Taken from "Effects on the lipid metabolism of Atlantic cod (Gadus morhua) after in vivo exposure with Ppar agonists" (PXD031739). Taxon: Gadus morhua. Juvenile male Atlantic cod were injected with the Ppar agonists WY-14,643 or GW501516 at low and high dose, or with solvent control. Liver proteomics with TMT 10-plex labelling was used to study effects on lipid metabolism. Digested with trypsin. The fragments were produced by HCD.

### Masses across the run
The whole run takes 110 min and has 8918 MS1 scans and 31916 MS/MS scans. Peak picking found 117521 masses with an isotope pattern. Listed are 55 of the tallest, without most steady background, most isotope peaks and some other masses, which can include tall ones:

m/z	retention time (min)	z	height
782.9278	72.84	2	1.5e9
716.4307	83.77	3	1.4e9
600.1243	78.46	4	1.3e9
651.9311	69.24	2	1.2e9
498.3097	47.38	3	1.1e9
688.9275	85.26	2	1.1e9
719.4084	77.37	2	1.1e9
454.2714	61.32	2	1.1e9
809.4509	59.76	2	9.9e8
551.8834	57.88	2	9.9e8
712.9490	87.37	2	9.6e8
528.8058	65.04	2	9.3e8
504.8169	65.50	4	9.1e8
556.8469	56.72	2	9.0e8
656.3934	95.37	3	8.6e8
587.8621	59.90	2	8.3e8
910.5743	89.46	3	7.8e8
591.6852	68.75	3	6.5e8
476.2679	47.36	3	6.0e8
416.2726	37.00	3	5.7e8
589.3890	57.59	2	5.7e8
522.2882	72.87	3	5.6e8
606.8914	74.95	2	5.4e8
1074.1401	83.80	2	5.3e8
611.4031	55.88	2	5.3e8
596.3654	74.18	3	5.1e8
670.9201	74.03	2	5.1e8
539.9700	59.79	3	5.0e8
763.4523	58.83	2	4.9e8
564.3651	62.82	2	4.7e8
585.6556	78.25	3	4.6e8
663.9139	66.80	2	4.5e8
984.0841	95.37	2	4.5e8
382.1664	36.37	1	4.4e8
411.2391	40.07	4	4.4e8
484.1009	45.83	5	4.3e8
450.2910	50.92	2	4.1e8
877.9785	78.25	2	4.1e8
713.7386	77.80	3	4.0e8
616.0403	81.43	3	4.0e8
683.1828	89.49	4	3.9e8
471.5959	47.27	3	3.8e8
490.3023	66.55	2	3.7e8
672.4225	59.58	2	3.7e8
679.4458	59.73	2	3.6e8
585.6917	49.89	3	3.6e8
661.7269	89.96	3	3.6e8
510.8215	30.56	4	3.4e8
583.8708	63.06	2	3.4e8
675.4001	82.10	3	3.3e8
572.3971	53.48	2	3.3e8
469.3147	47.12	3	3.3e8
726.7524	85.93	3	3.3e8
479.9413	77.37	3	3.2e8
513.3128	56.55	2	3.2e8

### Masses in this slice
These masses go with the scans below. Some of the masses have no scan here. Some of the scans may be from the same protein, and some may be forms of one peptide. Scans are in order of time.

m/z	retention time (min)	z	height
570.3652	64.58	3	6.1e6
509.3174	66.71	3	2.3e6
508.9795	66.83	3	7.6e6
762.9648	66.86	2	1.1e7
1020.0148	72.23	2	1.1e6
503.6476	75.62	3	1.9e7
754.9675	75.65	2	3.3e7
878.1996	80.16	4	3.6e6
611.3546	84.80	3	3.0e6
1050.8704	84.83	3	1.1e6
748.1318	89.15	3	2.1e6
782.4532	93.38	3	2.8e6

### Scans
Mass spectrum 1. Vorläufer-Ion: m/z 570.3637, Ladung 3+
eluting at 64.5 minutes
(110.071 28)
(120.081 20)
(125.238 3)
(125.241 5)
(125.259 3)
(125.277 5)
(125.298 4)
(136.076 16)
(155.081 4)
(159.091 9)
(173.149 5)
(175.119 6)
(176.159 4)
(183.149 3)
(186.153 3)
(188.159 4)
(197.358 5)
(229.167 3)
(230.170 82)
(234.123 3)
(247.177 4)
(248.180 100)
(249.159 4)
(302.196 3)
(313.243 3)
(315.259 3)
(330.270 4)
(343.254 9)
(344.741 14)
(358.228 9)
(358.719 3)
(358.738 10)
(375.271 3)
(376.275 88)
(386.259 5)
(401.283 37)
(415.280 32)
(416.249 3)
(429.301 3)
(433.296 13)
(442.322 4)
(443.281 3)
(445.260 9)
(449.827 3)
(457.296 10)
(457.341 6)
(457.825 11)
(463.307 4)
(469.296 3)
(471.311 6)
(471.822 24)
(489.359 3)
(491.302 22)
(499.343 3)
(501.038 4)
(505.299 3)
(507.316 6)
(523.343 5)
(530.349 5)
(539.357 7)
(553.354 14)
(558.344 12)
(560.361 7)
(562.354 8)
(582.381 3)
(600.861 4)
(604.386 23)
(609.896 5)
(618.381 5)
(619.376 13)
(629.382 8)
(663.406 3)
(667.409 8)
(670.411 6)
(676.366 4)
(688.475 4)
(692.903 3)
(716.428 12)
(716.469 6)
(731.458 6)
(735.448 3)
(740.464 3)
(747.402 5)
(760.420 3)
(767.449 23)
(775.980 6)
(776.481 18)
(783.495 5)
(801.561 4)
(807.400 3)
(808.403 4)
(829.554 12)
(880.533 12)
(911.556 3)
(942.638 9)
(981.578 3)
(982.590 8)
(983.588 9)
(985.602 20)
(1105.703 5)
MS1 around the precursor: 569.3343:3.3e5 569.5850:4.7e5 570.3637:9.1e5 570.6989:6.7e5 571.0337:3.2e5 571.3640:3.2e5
Top hit: [TMT6plex]-LK[TMT6plex]ELYIDK[TMT6plex] 0.55; [TMT6plex]-LK[TMT6plex]LEYIDK[TMT6plex] 0.20
The peaks leave doubt about the order of one residue pair.
Marked peaks (first sequence):
136.076  Y immonium
230.170  whole tag
315.259  a1
343.254  b1
376.275  y1
415.280  b3^2+
463.307  b4-17^2+
471.822  b4^2+
491.302  y2
553.354  b5^2+
604.386  y3
609.896  b6^2+
667.409  b7^2+
767.449  y4
801.561  a3
829.554  b3
880.533  y5
942.638  b4
1105.703  b5

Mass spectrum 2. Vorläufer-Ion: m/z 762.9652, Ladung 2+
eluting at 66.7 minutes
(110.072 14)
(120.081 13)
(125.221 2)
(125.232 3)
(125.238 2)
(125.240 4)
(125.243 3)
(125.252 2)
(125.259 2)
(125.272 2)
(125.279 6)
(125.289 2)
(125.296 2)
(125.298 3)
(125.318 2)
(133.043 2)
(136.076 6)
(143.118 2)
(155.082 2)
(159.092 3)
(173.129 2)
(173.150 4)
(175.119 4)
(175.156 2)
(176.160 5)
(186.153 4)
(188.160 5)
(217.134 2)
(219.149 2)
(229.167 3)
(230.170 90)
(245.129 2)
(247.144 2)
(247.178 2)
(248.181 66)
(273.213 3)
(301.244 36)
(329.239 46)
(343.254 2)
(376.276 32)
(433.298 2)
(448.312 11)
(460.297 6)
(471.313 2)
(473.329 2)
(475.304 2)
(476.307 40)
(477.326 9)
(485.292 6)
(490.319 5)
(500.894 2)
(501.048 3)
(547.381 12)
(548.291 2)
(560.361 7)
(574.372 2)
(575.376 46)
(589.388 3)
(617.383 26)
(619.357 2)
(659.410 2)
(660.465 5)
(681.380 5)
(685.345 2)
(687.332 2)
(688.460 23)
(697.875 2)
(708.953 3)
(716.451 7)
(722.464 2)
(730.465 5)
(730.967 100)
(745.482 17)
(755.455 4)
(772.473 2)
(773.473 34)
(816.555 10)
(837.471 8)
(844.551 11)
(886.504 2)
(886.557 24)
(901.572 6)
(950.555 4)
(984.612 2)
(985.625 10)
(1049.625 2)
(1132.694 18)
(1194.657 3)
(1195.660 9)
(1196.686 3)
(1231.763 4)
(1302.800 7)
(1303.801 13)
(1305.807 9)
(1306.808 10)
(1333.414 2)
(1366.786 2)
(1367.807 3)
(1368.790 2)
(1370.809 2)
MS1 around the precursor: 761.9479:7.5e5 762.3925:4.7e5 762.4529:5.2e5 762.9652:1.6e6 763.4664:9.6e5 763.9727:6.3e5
Top hit: [TMT6plex]-VFVIGVGM[Oxidation]TK[TMT6plex] 0.99
Marked peaks:
120.081  F immonium
230.170  whole tag
301.244  a1
329.239  b1
376.276  y1
448.312  a2
460.297  y2-17
476.307  b2
477.326  y2
547.381  a3
560.361  y3-64
575.376  b3
617.383  y4-64
660.465  a4
681.380  y4
688.460  b4
716.451  y5-64
730.967  p-64^2+
745.482  b5
773.473  y6-64
816.555  a6
837.471  y6
844.551  b6
886.557  y7-64
901.572  b7
950.555  y7
984.612  b8-64
985.625  y8-64
1049.625  y8
1132.694  y9-64
1196.686  y9

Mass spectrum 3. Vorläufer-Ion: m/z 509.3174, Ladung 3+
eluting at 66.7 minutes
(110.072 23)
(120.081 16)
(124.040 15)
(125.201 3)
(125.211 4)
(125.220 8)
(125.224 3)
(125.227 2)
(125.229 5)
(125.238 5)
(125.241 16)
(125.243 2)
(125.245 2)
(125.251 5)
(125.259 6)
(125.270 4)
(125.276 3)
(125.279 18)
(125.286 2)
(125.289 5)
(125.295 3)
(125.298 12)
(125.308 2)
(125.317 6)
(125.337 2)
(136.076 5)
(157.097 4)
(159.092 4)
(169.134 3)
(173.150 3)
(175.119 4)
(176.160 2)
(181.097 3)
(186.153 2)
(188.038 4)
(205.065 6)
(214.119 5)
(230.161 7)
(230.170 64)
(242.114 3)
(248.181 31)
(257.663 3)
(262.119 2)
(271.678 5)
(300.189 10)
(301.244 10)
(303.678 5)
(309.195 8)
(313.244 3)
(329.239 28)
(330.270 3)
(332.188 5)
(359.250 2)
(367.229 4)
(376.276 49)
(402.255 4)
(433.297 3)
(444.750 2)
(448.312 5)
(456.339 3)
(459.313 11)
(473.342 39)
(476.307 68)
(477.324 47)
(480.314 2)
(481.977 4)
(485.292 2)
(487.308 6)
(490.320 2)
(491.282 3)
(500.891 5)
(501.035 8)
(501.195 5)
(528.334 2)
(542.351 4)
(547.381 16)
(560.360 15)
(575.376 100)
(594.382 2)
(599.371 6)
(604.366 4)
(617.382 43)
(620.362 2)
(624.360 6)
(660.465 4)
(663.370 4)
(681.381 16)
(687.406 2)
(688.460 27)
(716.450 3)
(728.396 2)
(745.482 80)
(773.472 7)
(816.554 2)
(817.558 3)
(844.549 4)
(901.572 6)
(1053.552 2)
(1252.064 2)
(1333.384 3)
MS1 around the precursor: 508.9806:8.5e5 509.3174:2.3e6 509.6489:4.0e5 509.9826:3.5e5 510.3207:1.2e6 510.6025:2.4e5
Top hit: [TMT6plex]-VFVIGVGM[Oxidation]TK[TMT6plex] via the M+1 peak 0.90
Marked peaks:
120.081  F immonium
157.097  internal GV
205.065  internal GM[Oxidation]
214.119  internal GVG
230.161  y2-18^2+
230.170  whole tag
301.244  a1
303.678  y3-18^2+
329.239  b1
332.188  y4-18^2+
359.250  y1-17
376.276  y1
448.312  a2
459.313  y2-18
476.307  b2
477.324  y2
547.381  a3
560.360  y3-64
575.376  b3
617.382  y4-64
624.360  y3
660.465  a4
663.370  y4-18
681.381  y4
688.460  b4
716.450  y5-64
745.482  b5
773.472  y6-64
816.554  a6
817.558  a6 isotope
844.549  b6
901.572  b7

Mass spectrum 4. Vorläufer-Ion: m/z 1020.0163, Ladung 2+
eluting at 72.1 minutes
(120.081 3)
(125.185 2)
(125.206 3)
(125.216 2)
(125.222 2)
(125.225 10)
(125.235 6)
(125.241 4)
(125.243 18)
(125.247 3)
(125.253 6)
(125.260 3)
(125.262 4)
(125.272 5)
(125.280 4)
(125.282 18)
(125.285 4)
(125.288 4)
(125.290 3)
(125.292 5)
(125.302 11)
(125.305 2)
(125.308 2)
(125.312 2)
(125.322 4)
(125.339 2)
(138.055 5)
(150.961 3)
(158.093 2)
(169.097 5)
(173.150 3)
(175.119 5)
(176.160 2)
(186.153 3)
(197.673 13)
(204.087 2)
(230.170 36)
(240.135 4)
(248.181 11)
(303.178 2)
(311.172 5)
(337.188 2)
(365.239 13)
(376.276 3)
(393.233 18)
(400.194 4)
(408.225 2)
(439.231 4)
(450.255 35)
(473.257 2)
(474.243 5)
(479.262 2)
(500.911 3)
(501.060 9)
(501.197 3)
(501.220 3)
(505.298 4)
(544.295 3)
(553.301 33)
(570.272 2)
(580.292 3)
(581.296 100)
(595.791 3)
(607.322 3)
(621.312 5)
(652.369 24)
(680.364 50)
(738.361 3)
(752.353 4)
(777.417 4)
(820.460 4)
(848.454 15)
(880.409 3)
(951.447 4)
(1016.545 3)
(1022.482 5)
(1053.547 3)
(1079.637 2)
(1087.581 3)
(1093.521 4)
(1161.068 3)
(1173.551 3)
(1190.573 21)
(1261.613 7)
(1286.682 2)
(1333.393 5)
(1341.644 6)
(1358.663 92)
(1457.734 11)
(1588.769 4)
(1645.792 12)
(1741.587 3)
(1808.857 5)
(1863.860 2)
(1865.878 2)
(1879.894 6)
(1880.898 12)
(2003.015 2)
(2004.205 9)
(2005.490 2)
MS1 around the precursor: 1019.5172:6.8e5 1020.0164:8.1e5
Top hit: [TMT6plex]-YGMVPAPAAAQMFGNAGR via the M+1 peak 0.99
Marked peaks:
120.081  F immonium
158.093  y1-17
169.097  internal PA
175.119  y1
230.170  whole tag
240.135  internal APA
303.178  y3
311.172  internal APAA
337.188  internal PAPA
365.239  a1
393.233  b1
400.194  y4-17
408.225  internal PAPAA
439.231  internal PAAAQ
450.255  b2
474.243  y5
479.262  internal PAPAAA
553.301  a3
570.272  internal PAAAQM
581.296  b3
595.791  y12^2+
621.312  y6
652.369  a4
680.364  b4
752.353  y7
777.417  b5
820.460  a6
848.454  b6
880.409  y8
951.447  y9
1016.545  b8
1022.482  y10
1087.581  b9
1093.521  y11
1173.551  y12-17
1190.573  y12
1261.613  y13
1286.682  b11
1341.644  y14-17
1358.663  y14
1457.734  y15
1588.769  y16
1645.792  y17

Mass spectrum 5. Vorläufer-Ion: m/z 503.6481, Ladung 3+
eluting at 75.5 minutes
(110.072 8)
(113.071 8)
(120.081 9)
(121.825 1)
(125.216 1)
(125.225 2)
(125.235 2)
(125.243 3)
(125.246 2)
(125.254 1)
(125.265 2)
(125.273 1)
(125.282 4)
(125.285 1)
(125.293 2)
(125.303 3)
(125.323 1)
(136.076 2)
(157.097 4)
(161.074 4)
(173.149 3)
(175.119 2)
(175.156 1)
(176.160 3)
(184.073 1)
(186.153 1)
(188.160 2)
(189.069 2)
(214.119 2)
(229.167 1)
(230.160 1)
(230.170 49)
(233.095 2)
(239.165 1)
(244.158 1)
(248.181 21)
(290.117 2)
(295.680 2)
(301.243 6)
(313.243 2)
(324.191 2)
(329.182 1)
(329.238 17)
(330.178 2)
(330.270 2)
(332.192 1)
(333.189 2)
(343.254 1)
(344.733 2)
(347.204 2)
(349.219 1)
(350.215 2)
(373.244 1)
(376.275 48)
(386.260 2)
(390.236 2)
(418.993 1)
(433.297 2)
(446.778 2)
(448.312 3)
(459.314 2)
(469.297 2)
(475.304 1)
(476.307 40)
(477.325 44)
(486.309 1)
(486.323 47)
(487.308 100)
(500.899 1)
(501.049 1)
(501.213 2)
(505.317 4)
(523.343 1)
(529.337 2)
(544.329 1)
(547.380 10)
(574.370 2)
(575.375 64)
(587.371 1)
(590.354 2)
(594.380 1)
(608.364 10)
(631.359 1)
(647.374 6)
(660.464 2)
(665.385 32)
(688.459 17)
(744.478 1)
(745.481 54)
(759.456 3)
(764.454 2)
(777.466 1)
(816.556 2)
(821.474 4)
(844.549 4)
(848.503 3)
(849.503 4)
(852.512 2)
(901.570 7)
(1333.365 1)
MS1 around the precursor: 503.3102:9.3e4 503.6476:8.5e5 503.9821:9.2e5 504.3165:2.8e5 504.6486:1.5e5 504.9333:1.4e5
Relative to scan 2, the neutral mass is about 15.99 Da lighter. Recurring here: scan 2's b2, b3, b4, b5, b6, b7, y1 and y2. Moved by the same mass: scan 2's y4 to 665.385, y6 to 821.474.
Top hit: [TMT6plex]-VFVIGVGMTK[TMT6plex] 0.99
Marked peaks:
120.081  F immonium
157.097  internal GV
161.074  internal GM-28
189.069  internal GM
214.119  internal GVG
230.160  y2-18^2+
230.170  whole tag
233.095  internal MT
239.165  y2^2+
290.117  internal GMT
295.680  y3-18^2+
301.243  a1
324.191  y4-18^2+
329.238  b1
376.275  y1
448.312  a2
459.314  y2-18
476.307  b2
477.325  y2
547.380  a3
575.375  b3
590.354  y3-18
608.364  y3
647.374  y4-18
660.464  a4
665.385  y4
688.459  b4
745.481  b5
764.454  y5
816.556  a6
821.474  y6
844.549  b6
901.570  b7

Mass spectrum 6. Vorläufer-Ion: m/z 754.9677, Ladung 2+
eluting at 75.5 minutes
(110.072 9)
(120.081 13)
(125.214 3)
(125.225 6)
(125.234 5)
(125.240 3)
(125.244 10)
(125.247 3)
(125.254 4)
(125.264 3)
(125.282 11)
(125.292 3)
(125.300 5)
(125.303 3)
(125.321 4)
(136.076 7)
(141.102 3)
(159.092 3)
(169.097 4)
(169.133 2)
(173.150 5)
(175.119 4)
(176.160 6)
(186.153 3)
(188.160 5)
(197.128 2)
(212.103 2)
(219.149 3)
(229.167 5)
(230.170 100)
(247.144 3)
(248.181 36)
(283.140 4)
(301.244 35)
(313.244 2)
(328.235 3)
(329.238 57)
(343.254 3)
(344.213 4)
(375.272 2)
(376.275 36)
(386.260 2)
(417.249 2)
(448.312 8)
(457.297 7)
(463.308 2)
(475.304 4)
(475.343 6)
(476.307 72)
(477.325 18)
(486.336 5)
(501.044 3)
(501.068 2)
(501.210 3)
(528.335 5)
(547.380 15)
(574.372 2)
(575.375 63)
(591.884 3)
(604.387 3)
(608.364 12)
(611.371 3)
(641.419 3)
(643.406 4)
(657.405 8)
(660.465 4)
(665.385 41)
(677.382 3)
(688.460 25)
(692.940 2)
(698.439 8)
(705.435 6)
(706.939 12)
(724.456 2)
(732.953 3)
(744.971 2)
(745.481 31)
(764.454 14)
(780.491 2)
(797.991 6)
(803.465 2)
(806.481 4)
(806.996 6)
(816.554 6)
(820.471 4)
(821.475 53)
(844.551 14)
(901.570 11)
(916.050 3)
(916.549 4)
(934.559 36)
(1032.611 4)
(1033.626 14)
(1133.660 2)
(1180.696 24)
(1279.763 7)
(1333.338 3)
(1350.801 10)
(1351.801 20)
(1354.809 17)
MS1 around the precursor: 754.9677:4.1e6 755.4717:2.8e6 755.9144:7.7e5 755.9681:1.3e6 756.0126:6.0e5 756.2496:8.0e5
Same neutral mass as scan 5, at another charge and at about the same time. The peaks in common include that scan's b6, b7, y1, y2, y3, y4, y5 and y6.
Top hit: [TMT6plex]-VFVIGVGMTK[TMT6plex] 0.99
Marked peaks:
120.081  F immonium
219.149  internal FV-28
230.170  whole tag
247.144  internal FV
301.244  a1
329.238  b1
376.275  y1
417.249  internal FVIG
448.312  a2
476.307  b2
477.325  y2
547.380  a3
575.375  b3
608.364  y3
660.465  a4
665.385  y4
688.460  b4
745.481  b5
764.454  y5
803.465  y6-18
816.554  a6
821.475  y6
844.551  b6
901.570  b7
916.549  y7-18
934.559  y7
1032.611  b8
1033.626  y8
1133.660  b9
1180.696  y9

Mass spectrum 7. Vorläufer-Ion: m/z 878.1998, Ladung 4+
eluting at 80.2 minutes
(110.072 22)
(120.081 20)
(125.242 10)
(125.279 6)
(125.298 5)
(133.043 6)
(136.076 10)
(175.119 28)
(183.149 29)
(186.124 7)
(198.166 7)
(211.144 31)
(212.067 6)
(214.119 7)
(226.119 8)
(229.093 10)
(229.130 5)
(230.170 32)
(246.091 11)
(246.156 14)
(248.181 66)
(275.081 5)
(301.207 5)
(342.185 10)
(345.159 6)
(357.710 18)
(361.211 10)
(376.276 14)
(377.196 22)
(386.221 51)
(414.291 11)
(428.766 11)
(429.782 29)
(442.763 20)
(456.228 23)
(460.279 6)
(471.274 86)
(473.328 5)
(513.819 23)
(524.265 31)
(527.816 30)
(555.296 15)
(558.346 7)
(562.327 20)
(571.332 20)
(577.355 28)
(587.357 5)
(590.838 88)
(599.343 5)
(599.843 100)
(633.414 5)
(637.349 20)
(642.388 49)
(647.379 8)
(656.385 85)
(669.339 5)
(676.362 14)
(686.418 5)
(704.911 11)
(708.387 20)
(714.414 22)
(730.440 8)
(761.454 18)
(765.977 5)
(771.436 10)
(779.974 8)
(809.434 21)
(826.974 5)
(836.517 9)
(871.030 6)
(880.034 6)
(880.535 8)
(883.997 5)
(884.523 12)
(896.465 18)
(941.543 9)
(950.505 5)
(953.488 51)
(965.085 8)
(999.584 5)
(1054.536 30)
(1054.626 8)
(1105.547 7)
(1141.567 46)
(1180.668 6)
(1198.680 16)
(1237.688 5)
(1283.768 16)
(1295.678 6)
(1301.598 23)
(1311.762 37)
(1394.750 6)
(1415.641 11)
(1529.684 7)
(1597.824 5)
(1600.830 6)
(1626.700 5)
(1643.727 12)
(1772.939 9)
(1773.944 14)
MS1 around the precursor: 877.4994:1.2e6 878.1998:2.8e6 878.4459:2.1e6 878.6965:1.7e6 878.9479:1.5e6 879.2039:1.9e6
Top hit: [TMT6plex]-AIYHGLGLSGIPIMNVNNNC[Carbamidomethyl]STGSTALFMAR via the M+1 peak 0.99
Marked peaks:
110.072  H immonium
120.081  F immonium
133.043  C(cam) immonium
136.076  Y immonium
175.119  y1
183.149  internal IP-28
186.124  internal NV-28
211.144  internal IP
214.119  internal NV
229.093  internal NN
229.130  y2-17
230.170  whole tag
246.091  internal MN
246.156  y2
275.081  internal NC[Carbamidomethyl]
301.207  b1
342.185  internal PIM
345.159  internal MNV
357.710  b4^2+
377.196  y3
386.221  b5^2+
414.291  b2
442.763  b6^2+
456.228  internal PIMN
471.274  b7^2+
524.265  y4
527.816  b8^2+
555.296  internal PIMNV
562.327  b9-18^2+
571.332  b9^2+
577.355  b3
590.838  b10-18^2+
599.843  b10^2+
637.349  y5
647.379  b11-18^2+
656.385  b11^2+
669.339  internal PIMNVN
686.418  a4
704.911  b12^2+
708.387  y6
714.414  b4
761.454  b13^2+
771.436  b5
809.434  y7
826.974  b14^2+
883.997  b15^2+
884.523  b6
896.465  y8
941.543  b7
953.488  y9
1054.536  y10
1054.626  b8
1141.567  y11
1180.668  b10-18
1198.680  b10
1283.768  a11
1301.598  y12
1311.762  b11
1415.641  y13
1529.684  y14
1626.700  y15-17
1643.727  y15

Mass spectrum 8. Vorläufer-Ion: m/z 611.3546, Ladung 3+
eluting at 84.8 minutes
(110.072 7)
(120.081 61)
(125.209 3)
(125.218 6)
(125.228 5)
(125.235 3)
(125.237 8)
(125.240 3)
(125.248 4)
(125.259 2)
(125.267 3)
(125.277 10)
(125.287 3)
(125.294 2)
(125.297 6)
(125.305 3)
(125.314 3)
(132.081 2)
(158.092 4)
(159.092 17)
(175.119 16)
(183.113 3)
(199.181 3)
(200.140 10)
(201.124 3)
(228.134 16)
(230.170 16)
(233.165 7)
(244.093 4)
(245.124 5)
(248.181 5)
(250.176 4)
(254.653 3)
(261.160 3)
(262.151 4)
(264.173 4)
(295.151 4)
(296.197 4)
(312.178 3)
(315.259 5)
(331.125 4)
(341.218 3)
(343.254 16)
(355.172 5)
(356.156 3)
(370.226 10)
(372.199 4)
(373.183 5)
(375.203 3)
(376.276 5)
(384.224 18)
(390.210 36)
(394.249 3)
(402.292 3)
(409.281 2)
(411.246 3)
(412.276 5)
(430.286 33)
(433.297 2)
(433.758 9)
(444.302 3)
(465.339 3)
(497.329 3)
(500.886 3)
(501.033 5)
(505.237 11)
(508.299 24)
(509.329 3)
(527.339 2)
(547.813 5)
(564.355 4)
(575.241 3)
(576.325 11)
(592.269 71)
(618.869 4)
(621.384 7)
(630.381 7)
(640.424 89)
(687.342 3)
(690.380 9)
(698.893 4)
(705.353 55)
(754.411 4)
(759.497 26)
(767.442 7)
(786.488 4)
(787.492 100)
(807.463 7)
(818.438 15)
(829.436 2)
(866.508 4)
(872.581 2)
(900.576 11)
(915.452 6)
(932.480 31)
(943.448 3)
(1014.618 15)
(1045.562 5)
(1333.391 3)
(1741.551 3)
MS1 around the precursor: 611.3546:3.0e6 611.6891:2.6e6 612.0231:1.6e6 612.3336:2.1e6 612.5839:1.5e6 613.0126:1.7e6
Top hit: [TMT6plex]-LSPLFINLISDQSR 0.99
Marked peaks:
120.081  F immonium
158.092  y1-17
175.119  y1
183.113  internal IS-18
200.140  internal IN-28
201.124  internal IS
228.134  internal IN
230.170  whole tag
233.165  internal LF-28
244.093  internal DQ
245.124  y2-17
261.160  internal LF
262.151  y2
315.259  a1
331.125  internal SDQ
341.218  internal INL
343.254  b1
372.199  y3-18
373.183  y3-17
375.203  internal FIN
390.210  y3
402.292  a2
412.276  b2-18
430.286  b2
505.237  y4
509.329  b3-18
527.339  b3
575.241  y5-17
592.269  y5
640.424  b4
687.342  y6-18
705.353  y6
759.497  a5
787.492  b5
818.438  y7
872.581  a6
900.576  b6
915.452  y8-17
932.480  y8
1014.618  b7
1045.562  y9
Likely also present: [TMT6plex]-TLWHVLDGIDQMWLPVHR (4+), giving y2 312.178, y3 411.246, b2 444.302, y4 508.299, y5 621.384, b3 630.381, b4 767.442, y6 807.463, b5 866.508

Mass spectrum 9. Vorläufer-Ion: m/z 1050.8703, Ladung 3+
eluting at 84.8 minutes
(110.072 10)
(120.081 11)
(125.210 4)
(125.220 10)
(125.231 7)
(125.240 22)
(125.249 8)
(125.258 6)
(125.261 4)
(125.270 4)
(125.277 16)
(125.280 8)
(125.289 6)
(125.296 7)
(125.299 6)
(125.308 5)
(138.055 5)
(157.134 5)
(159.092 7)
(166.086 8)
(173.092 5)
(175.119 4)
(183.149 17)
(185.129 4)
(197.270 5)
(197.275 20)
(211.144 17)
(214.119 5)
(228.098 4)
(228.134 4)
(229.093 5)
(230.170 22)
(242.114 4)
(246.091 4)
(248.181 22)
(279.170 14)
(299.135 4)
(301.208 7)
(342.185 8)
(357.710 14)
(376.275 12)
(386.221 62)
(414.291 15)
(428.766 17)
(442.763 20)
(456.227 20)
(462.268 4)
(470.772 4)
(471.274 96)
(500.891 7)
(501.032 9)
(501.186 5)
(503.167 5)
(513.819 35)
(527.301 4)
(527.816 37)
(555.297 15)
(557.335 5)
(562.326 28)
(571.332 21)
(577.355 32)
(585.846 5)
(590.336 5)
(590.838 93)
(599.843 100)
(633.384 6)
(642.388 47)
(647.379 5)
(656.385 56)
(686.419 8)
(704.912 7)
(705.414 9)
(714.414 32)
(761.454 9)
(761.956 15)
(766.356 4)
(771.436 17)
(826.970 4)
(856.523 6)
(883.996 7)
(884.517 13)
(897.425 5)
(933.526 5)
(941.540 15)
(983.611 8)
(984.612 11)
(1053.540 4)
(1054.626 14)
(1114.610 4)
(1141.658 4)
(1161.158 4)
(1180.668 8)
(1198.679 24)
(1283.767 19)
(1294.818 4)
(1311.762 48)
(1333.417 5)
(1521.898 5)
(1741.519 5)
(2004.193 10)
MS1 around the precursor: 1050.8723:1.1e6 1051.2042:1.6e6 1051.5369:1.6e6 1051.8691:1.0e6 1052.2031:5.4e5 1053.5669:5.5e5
Top hit: [TMT6plex]-AIYHGLGLSGIPIMNVNNNC[Carbamidomethyl]STGSTALF 0.99
Marked peaks:
110.072  H immonium
120.081  F immonium
157.134  internal AL-28
166.086  y1
173.092  internal TA
183.149  internal IP-28
185.129  internal AL
211.144  internal IP
214.119  internal NV
228.134  internal GLG
229.093  internal NN
230.170  whole tag
246.091  internal MN
279.170  y2
301.208  b1
342.185  internal PIM
357.710  b4^2+
386.221  b5^2+
414.291  b2
442.763  b6^2+
456.227  internal PIMN
462.268  b7-18^2+
471.274  b7^2+
503.167  internal NNNC[Carbamidomethyl]
527.816  b8^2+
555.297  internal PIMNV
562.326  b9-18^2+
571.332  b9^2+
577.355  b3
590.838  b10-18^2+
599.843  b10^2+
647.379  b11-18^2+
656.385  b11^2+
686.419  a4
704.912  b12^2+
705.414  b12^2+ isotope
714.414  b4
761.454  b13^2+
761.956  b13^2+ isotope
771.436  b5
826.970  b14^2+
856.523  a6
883.996  b15^2+
884.517  b6
933.526  b16^2+
941.540  b7
1054.626  b8
1141.658  b9
1180.668  b10-18
1198.679  b10
1283.767  a11
1311.762  b11
1521.898  b13

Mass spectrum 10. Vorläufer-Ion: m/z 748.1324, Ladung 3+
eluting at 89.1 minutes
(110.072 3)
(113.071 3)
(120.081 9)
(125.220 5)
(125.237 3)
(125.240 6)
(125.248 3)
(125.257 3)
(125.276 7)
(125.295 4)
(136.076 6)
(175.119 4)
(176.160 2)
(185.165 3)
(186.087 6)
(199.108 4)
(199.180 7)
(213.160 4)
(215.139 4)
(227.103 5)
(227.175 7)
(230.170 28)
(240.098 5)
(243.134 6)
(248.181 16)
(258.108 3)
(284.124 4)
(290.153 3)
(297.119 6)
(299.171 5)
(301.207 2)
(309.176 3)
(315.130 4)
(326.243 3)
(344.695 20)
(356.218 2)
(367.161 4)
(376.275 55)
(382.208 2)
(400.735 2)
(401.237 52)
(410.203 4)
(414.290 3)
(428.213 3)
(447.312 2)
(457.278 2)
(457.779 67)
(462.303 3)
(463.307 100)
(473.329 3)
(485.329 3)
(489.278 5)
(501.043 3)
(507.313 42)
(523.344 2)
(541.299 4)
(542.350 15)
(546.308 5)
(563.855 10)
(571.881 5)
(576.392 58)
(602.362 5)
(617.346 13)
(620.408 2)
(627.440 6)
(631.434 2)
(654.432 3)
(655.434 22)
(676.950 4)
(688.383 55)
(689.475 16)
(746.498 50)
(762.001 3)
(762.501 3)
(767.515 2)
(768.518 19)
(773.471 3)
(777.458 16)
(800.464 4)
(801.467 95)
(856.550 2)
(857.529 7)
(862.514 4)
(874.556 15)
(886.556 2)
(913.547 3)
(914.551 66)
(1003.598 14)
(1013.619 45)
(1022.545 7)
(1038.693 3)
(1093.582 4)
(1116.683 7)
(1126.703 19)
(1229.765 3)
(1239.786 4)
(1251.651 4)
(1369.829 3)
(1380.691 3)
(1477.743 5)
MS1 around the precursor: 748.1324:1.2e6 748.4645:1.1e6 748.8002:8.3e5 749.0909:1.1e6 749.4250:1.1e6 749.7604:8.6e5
Top hit: [TMT6plex]-TSQAALLVLLEQGLISK[TMT6plex] 0.99
Marked peaks:
185.165  internal LV-28
186.087  internal QG
199.180  internal LL-28
213.160  internal LV
215.139  internal LE-28
227.175  internal LL
230.170  whole tag
240.098  internal EQ-18
243.134  internal LE
258.108  internal EQ
297.119  internal EQG-18
299.171  internal QGL
315.130  internal EQG
326.243  internal LLV
356.218  internal LLE
376.275  y1
428.213  internal LEQG
463.307  y2
546.308  b3
576.392  y3
617.346  b4
688.383  b5
689.475  y4
746.498  y5
773.471  a6
801.467  b6
856.550  y6-18
857.529  y6-17
874.556  y6
886.556  a7
914.551  b7
1003.598  y7
1013.619  b8
1116.683  y8
1126.703  b9
1229.765  y9
1239.786  b10

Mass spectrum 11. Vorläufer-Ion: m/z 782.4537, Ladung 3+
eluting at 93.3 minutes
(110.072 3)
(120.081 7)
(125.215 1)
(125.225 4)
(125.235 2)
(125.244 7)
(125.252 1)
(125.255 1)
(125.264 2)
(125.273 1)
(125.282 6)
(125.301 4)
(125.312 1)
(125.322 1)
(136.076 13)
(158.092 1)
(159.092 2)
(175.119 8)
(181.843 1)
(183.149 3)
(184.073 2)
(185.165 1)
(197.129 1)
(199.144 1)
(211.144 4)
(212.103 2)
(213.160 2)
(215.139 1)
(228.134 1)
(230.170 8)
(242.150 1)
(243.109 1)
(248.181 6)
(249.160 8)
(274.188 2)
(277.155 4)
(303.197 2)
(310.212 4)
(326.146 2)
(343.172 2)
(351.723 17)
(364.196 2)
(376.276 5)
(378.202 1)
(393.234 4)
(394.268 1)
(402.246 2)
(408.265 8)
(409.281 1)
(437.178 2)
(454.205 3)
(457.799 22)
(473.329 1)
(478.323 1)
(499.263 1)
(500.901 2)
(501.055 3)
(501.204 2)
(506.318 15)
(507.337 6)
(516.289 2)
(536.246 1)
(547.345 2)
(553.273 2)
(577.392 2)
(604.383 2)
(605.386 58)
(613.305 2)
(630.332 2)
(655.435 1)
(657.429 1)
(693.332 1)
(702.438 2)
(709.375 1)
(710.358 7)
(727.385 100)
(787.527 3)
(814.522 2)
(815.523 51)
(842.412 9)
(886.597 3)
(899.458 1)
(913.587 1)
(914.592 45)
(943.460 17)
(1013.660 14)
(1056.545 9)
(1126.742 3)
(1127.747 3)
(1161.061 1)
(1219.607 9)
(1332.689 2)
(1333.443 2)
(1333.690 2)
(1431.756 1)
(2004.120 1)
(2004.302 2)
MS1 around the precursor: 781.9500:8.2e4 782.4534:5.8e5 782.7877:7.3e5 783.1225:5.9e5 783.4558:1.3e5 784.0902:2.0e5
Top hit: [TMT6plex]-YLVPIVVLYLTDPNNQVR 0.99
Marked peaks:
136.076  Y immonium
158.092  y1-17
175.119  y1
183.149  internal PI-28
185.165  internal LV-28
197.129  internal VP
199.144  internal VV
211.144  internal PI
212.103  internal PN
213.160  internal LV
215.139  internal LT
228.134  internal QV
230.170  whole tag
243.109  internal NQ
249.160  internal LY-28
274.188  y2
277.155  internal LY
310.212  internal LVP
326.146  internal PNN
364.196  y6^2+
378.202  internal YLT
393.234  b1
402.246  y3
409.281  internal VPIV
454.205  internal PNNQ
478.323  a2
499.263  y4-17
506.318  b2
516.289  y4
553.273  internal PNNQV
577.392  a3
605.386  b3
613.305  y5-17
630.332  y5
702.438  b4
710.358  y6-17
727.385  y6
787.527  a5
815.523  b5
842.412  y7
886.597  a6
914.592  b6
943.460  y8
1013.660  b7
1056.545  y9
1126.742  b8
1127.747  b8 isotope
1219.607  y10
1332.689  y11
1333.690  y11 isotope
1431.756  y12

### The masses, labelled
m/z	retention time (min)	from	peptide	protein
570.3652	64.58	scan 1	[TMT6plex]-LK[TMT6plex]ELYIDK[TMT6plex] (uncertain)	-
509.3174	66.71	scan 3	[TMT6plex]-VFVIGVGM[Oxidation]TK[TMT6plex] via the M+1 peak	scp2a
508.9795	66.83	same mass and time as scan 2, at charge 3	[TMT6plex]-VFVIGVGM[Oxidation]TK[TMT6plex]	scp2a
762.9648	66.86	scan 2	[TMT6plex]-VFVIGVGM[Oxidation]TK[TMT6plex]	scp2a
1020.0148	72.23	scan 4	[TMT6plex]-YGMVPAPAAAQMFGNAGR via the M+1 peak	scp2a
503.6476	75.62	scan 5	[TMT6plex]-VFVIGVGMTK[TMT6plex]	scp2a
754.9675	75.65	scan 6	[TMT6plex]-VFVIGVGMTK[TMT6plex]	scp2a
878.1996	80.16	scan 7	[TMT6plex]-AIYHGLGLSGIPIMNVNNNC[Carbamidomethyl]STGSTALFMAR via the M+1 peak	scp2a
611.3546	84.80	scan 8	[TMT6plex]-LSPLFINLISDQSR	ppp4r1l
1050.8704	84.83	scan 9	[TMT6plex]-AIYHGLGLSGIPIMNVNNNC[Carbamidomethyl]STGSTALF	scp2a
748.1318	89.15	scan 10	[TMT6plex]-TSQAALLVLLEQGLISK[TMT6plex]	ppp4r1l
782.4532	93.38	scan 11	[TMT6plex]-YLVPIVVLYLTDPNNQVR	ppp4r1l

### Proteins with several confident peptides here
- Scans 2, 3, 4, 5, 6, 7 and 9: 4 peptides of Sterol carrier protein 2 (scp2a, A0A8C5AW63). These scans cover residues 27-36, 88-118 and 164-181 of its 557 residues.
- Scans 8, 10 and 11: 3 peptides of WW-binding domain-containing protein (ppp4r1l, A0A8C5BCV1). These scans cover residues 142-159, 161-177 and 303-316 of its 999 residues.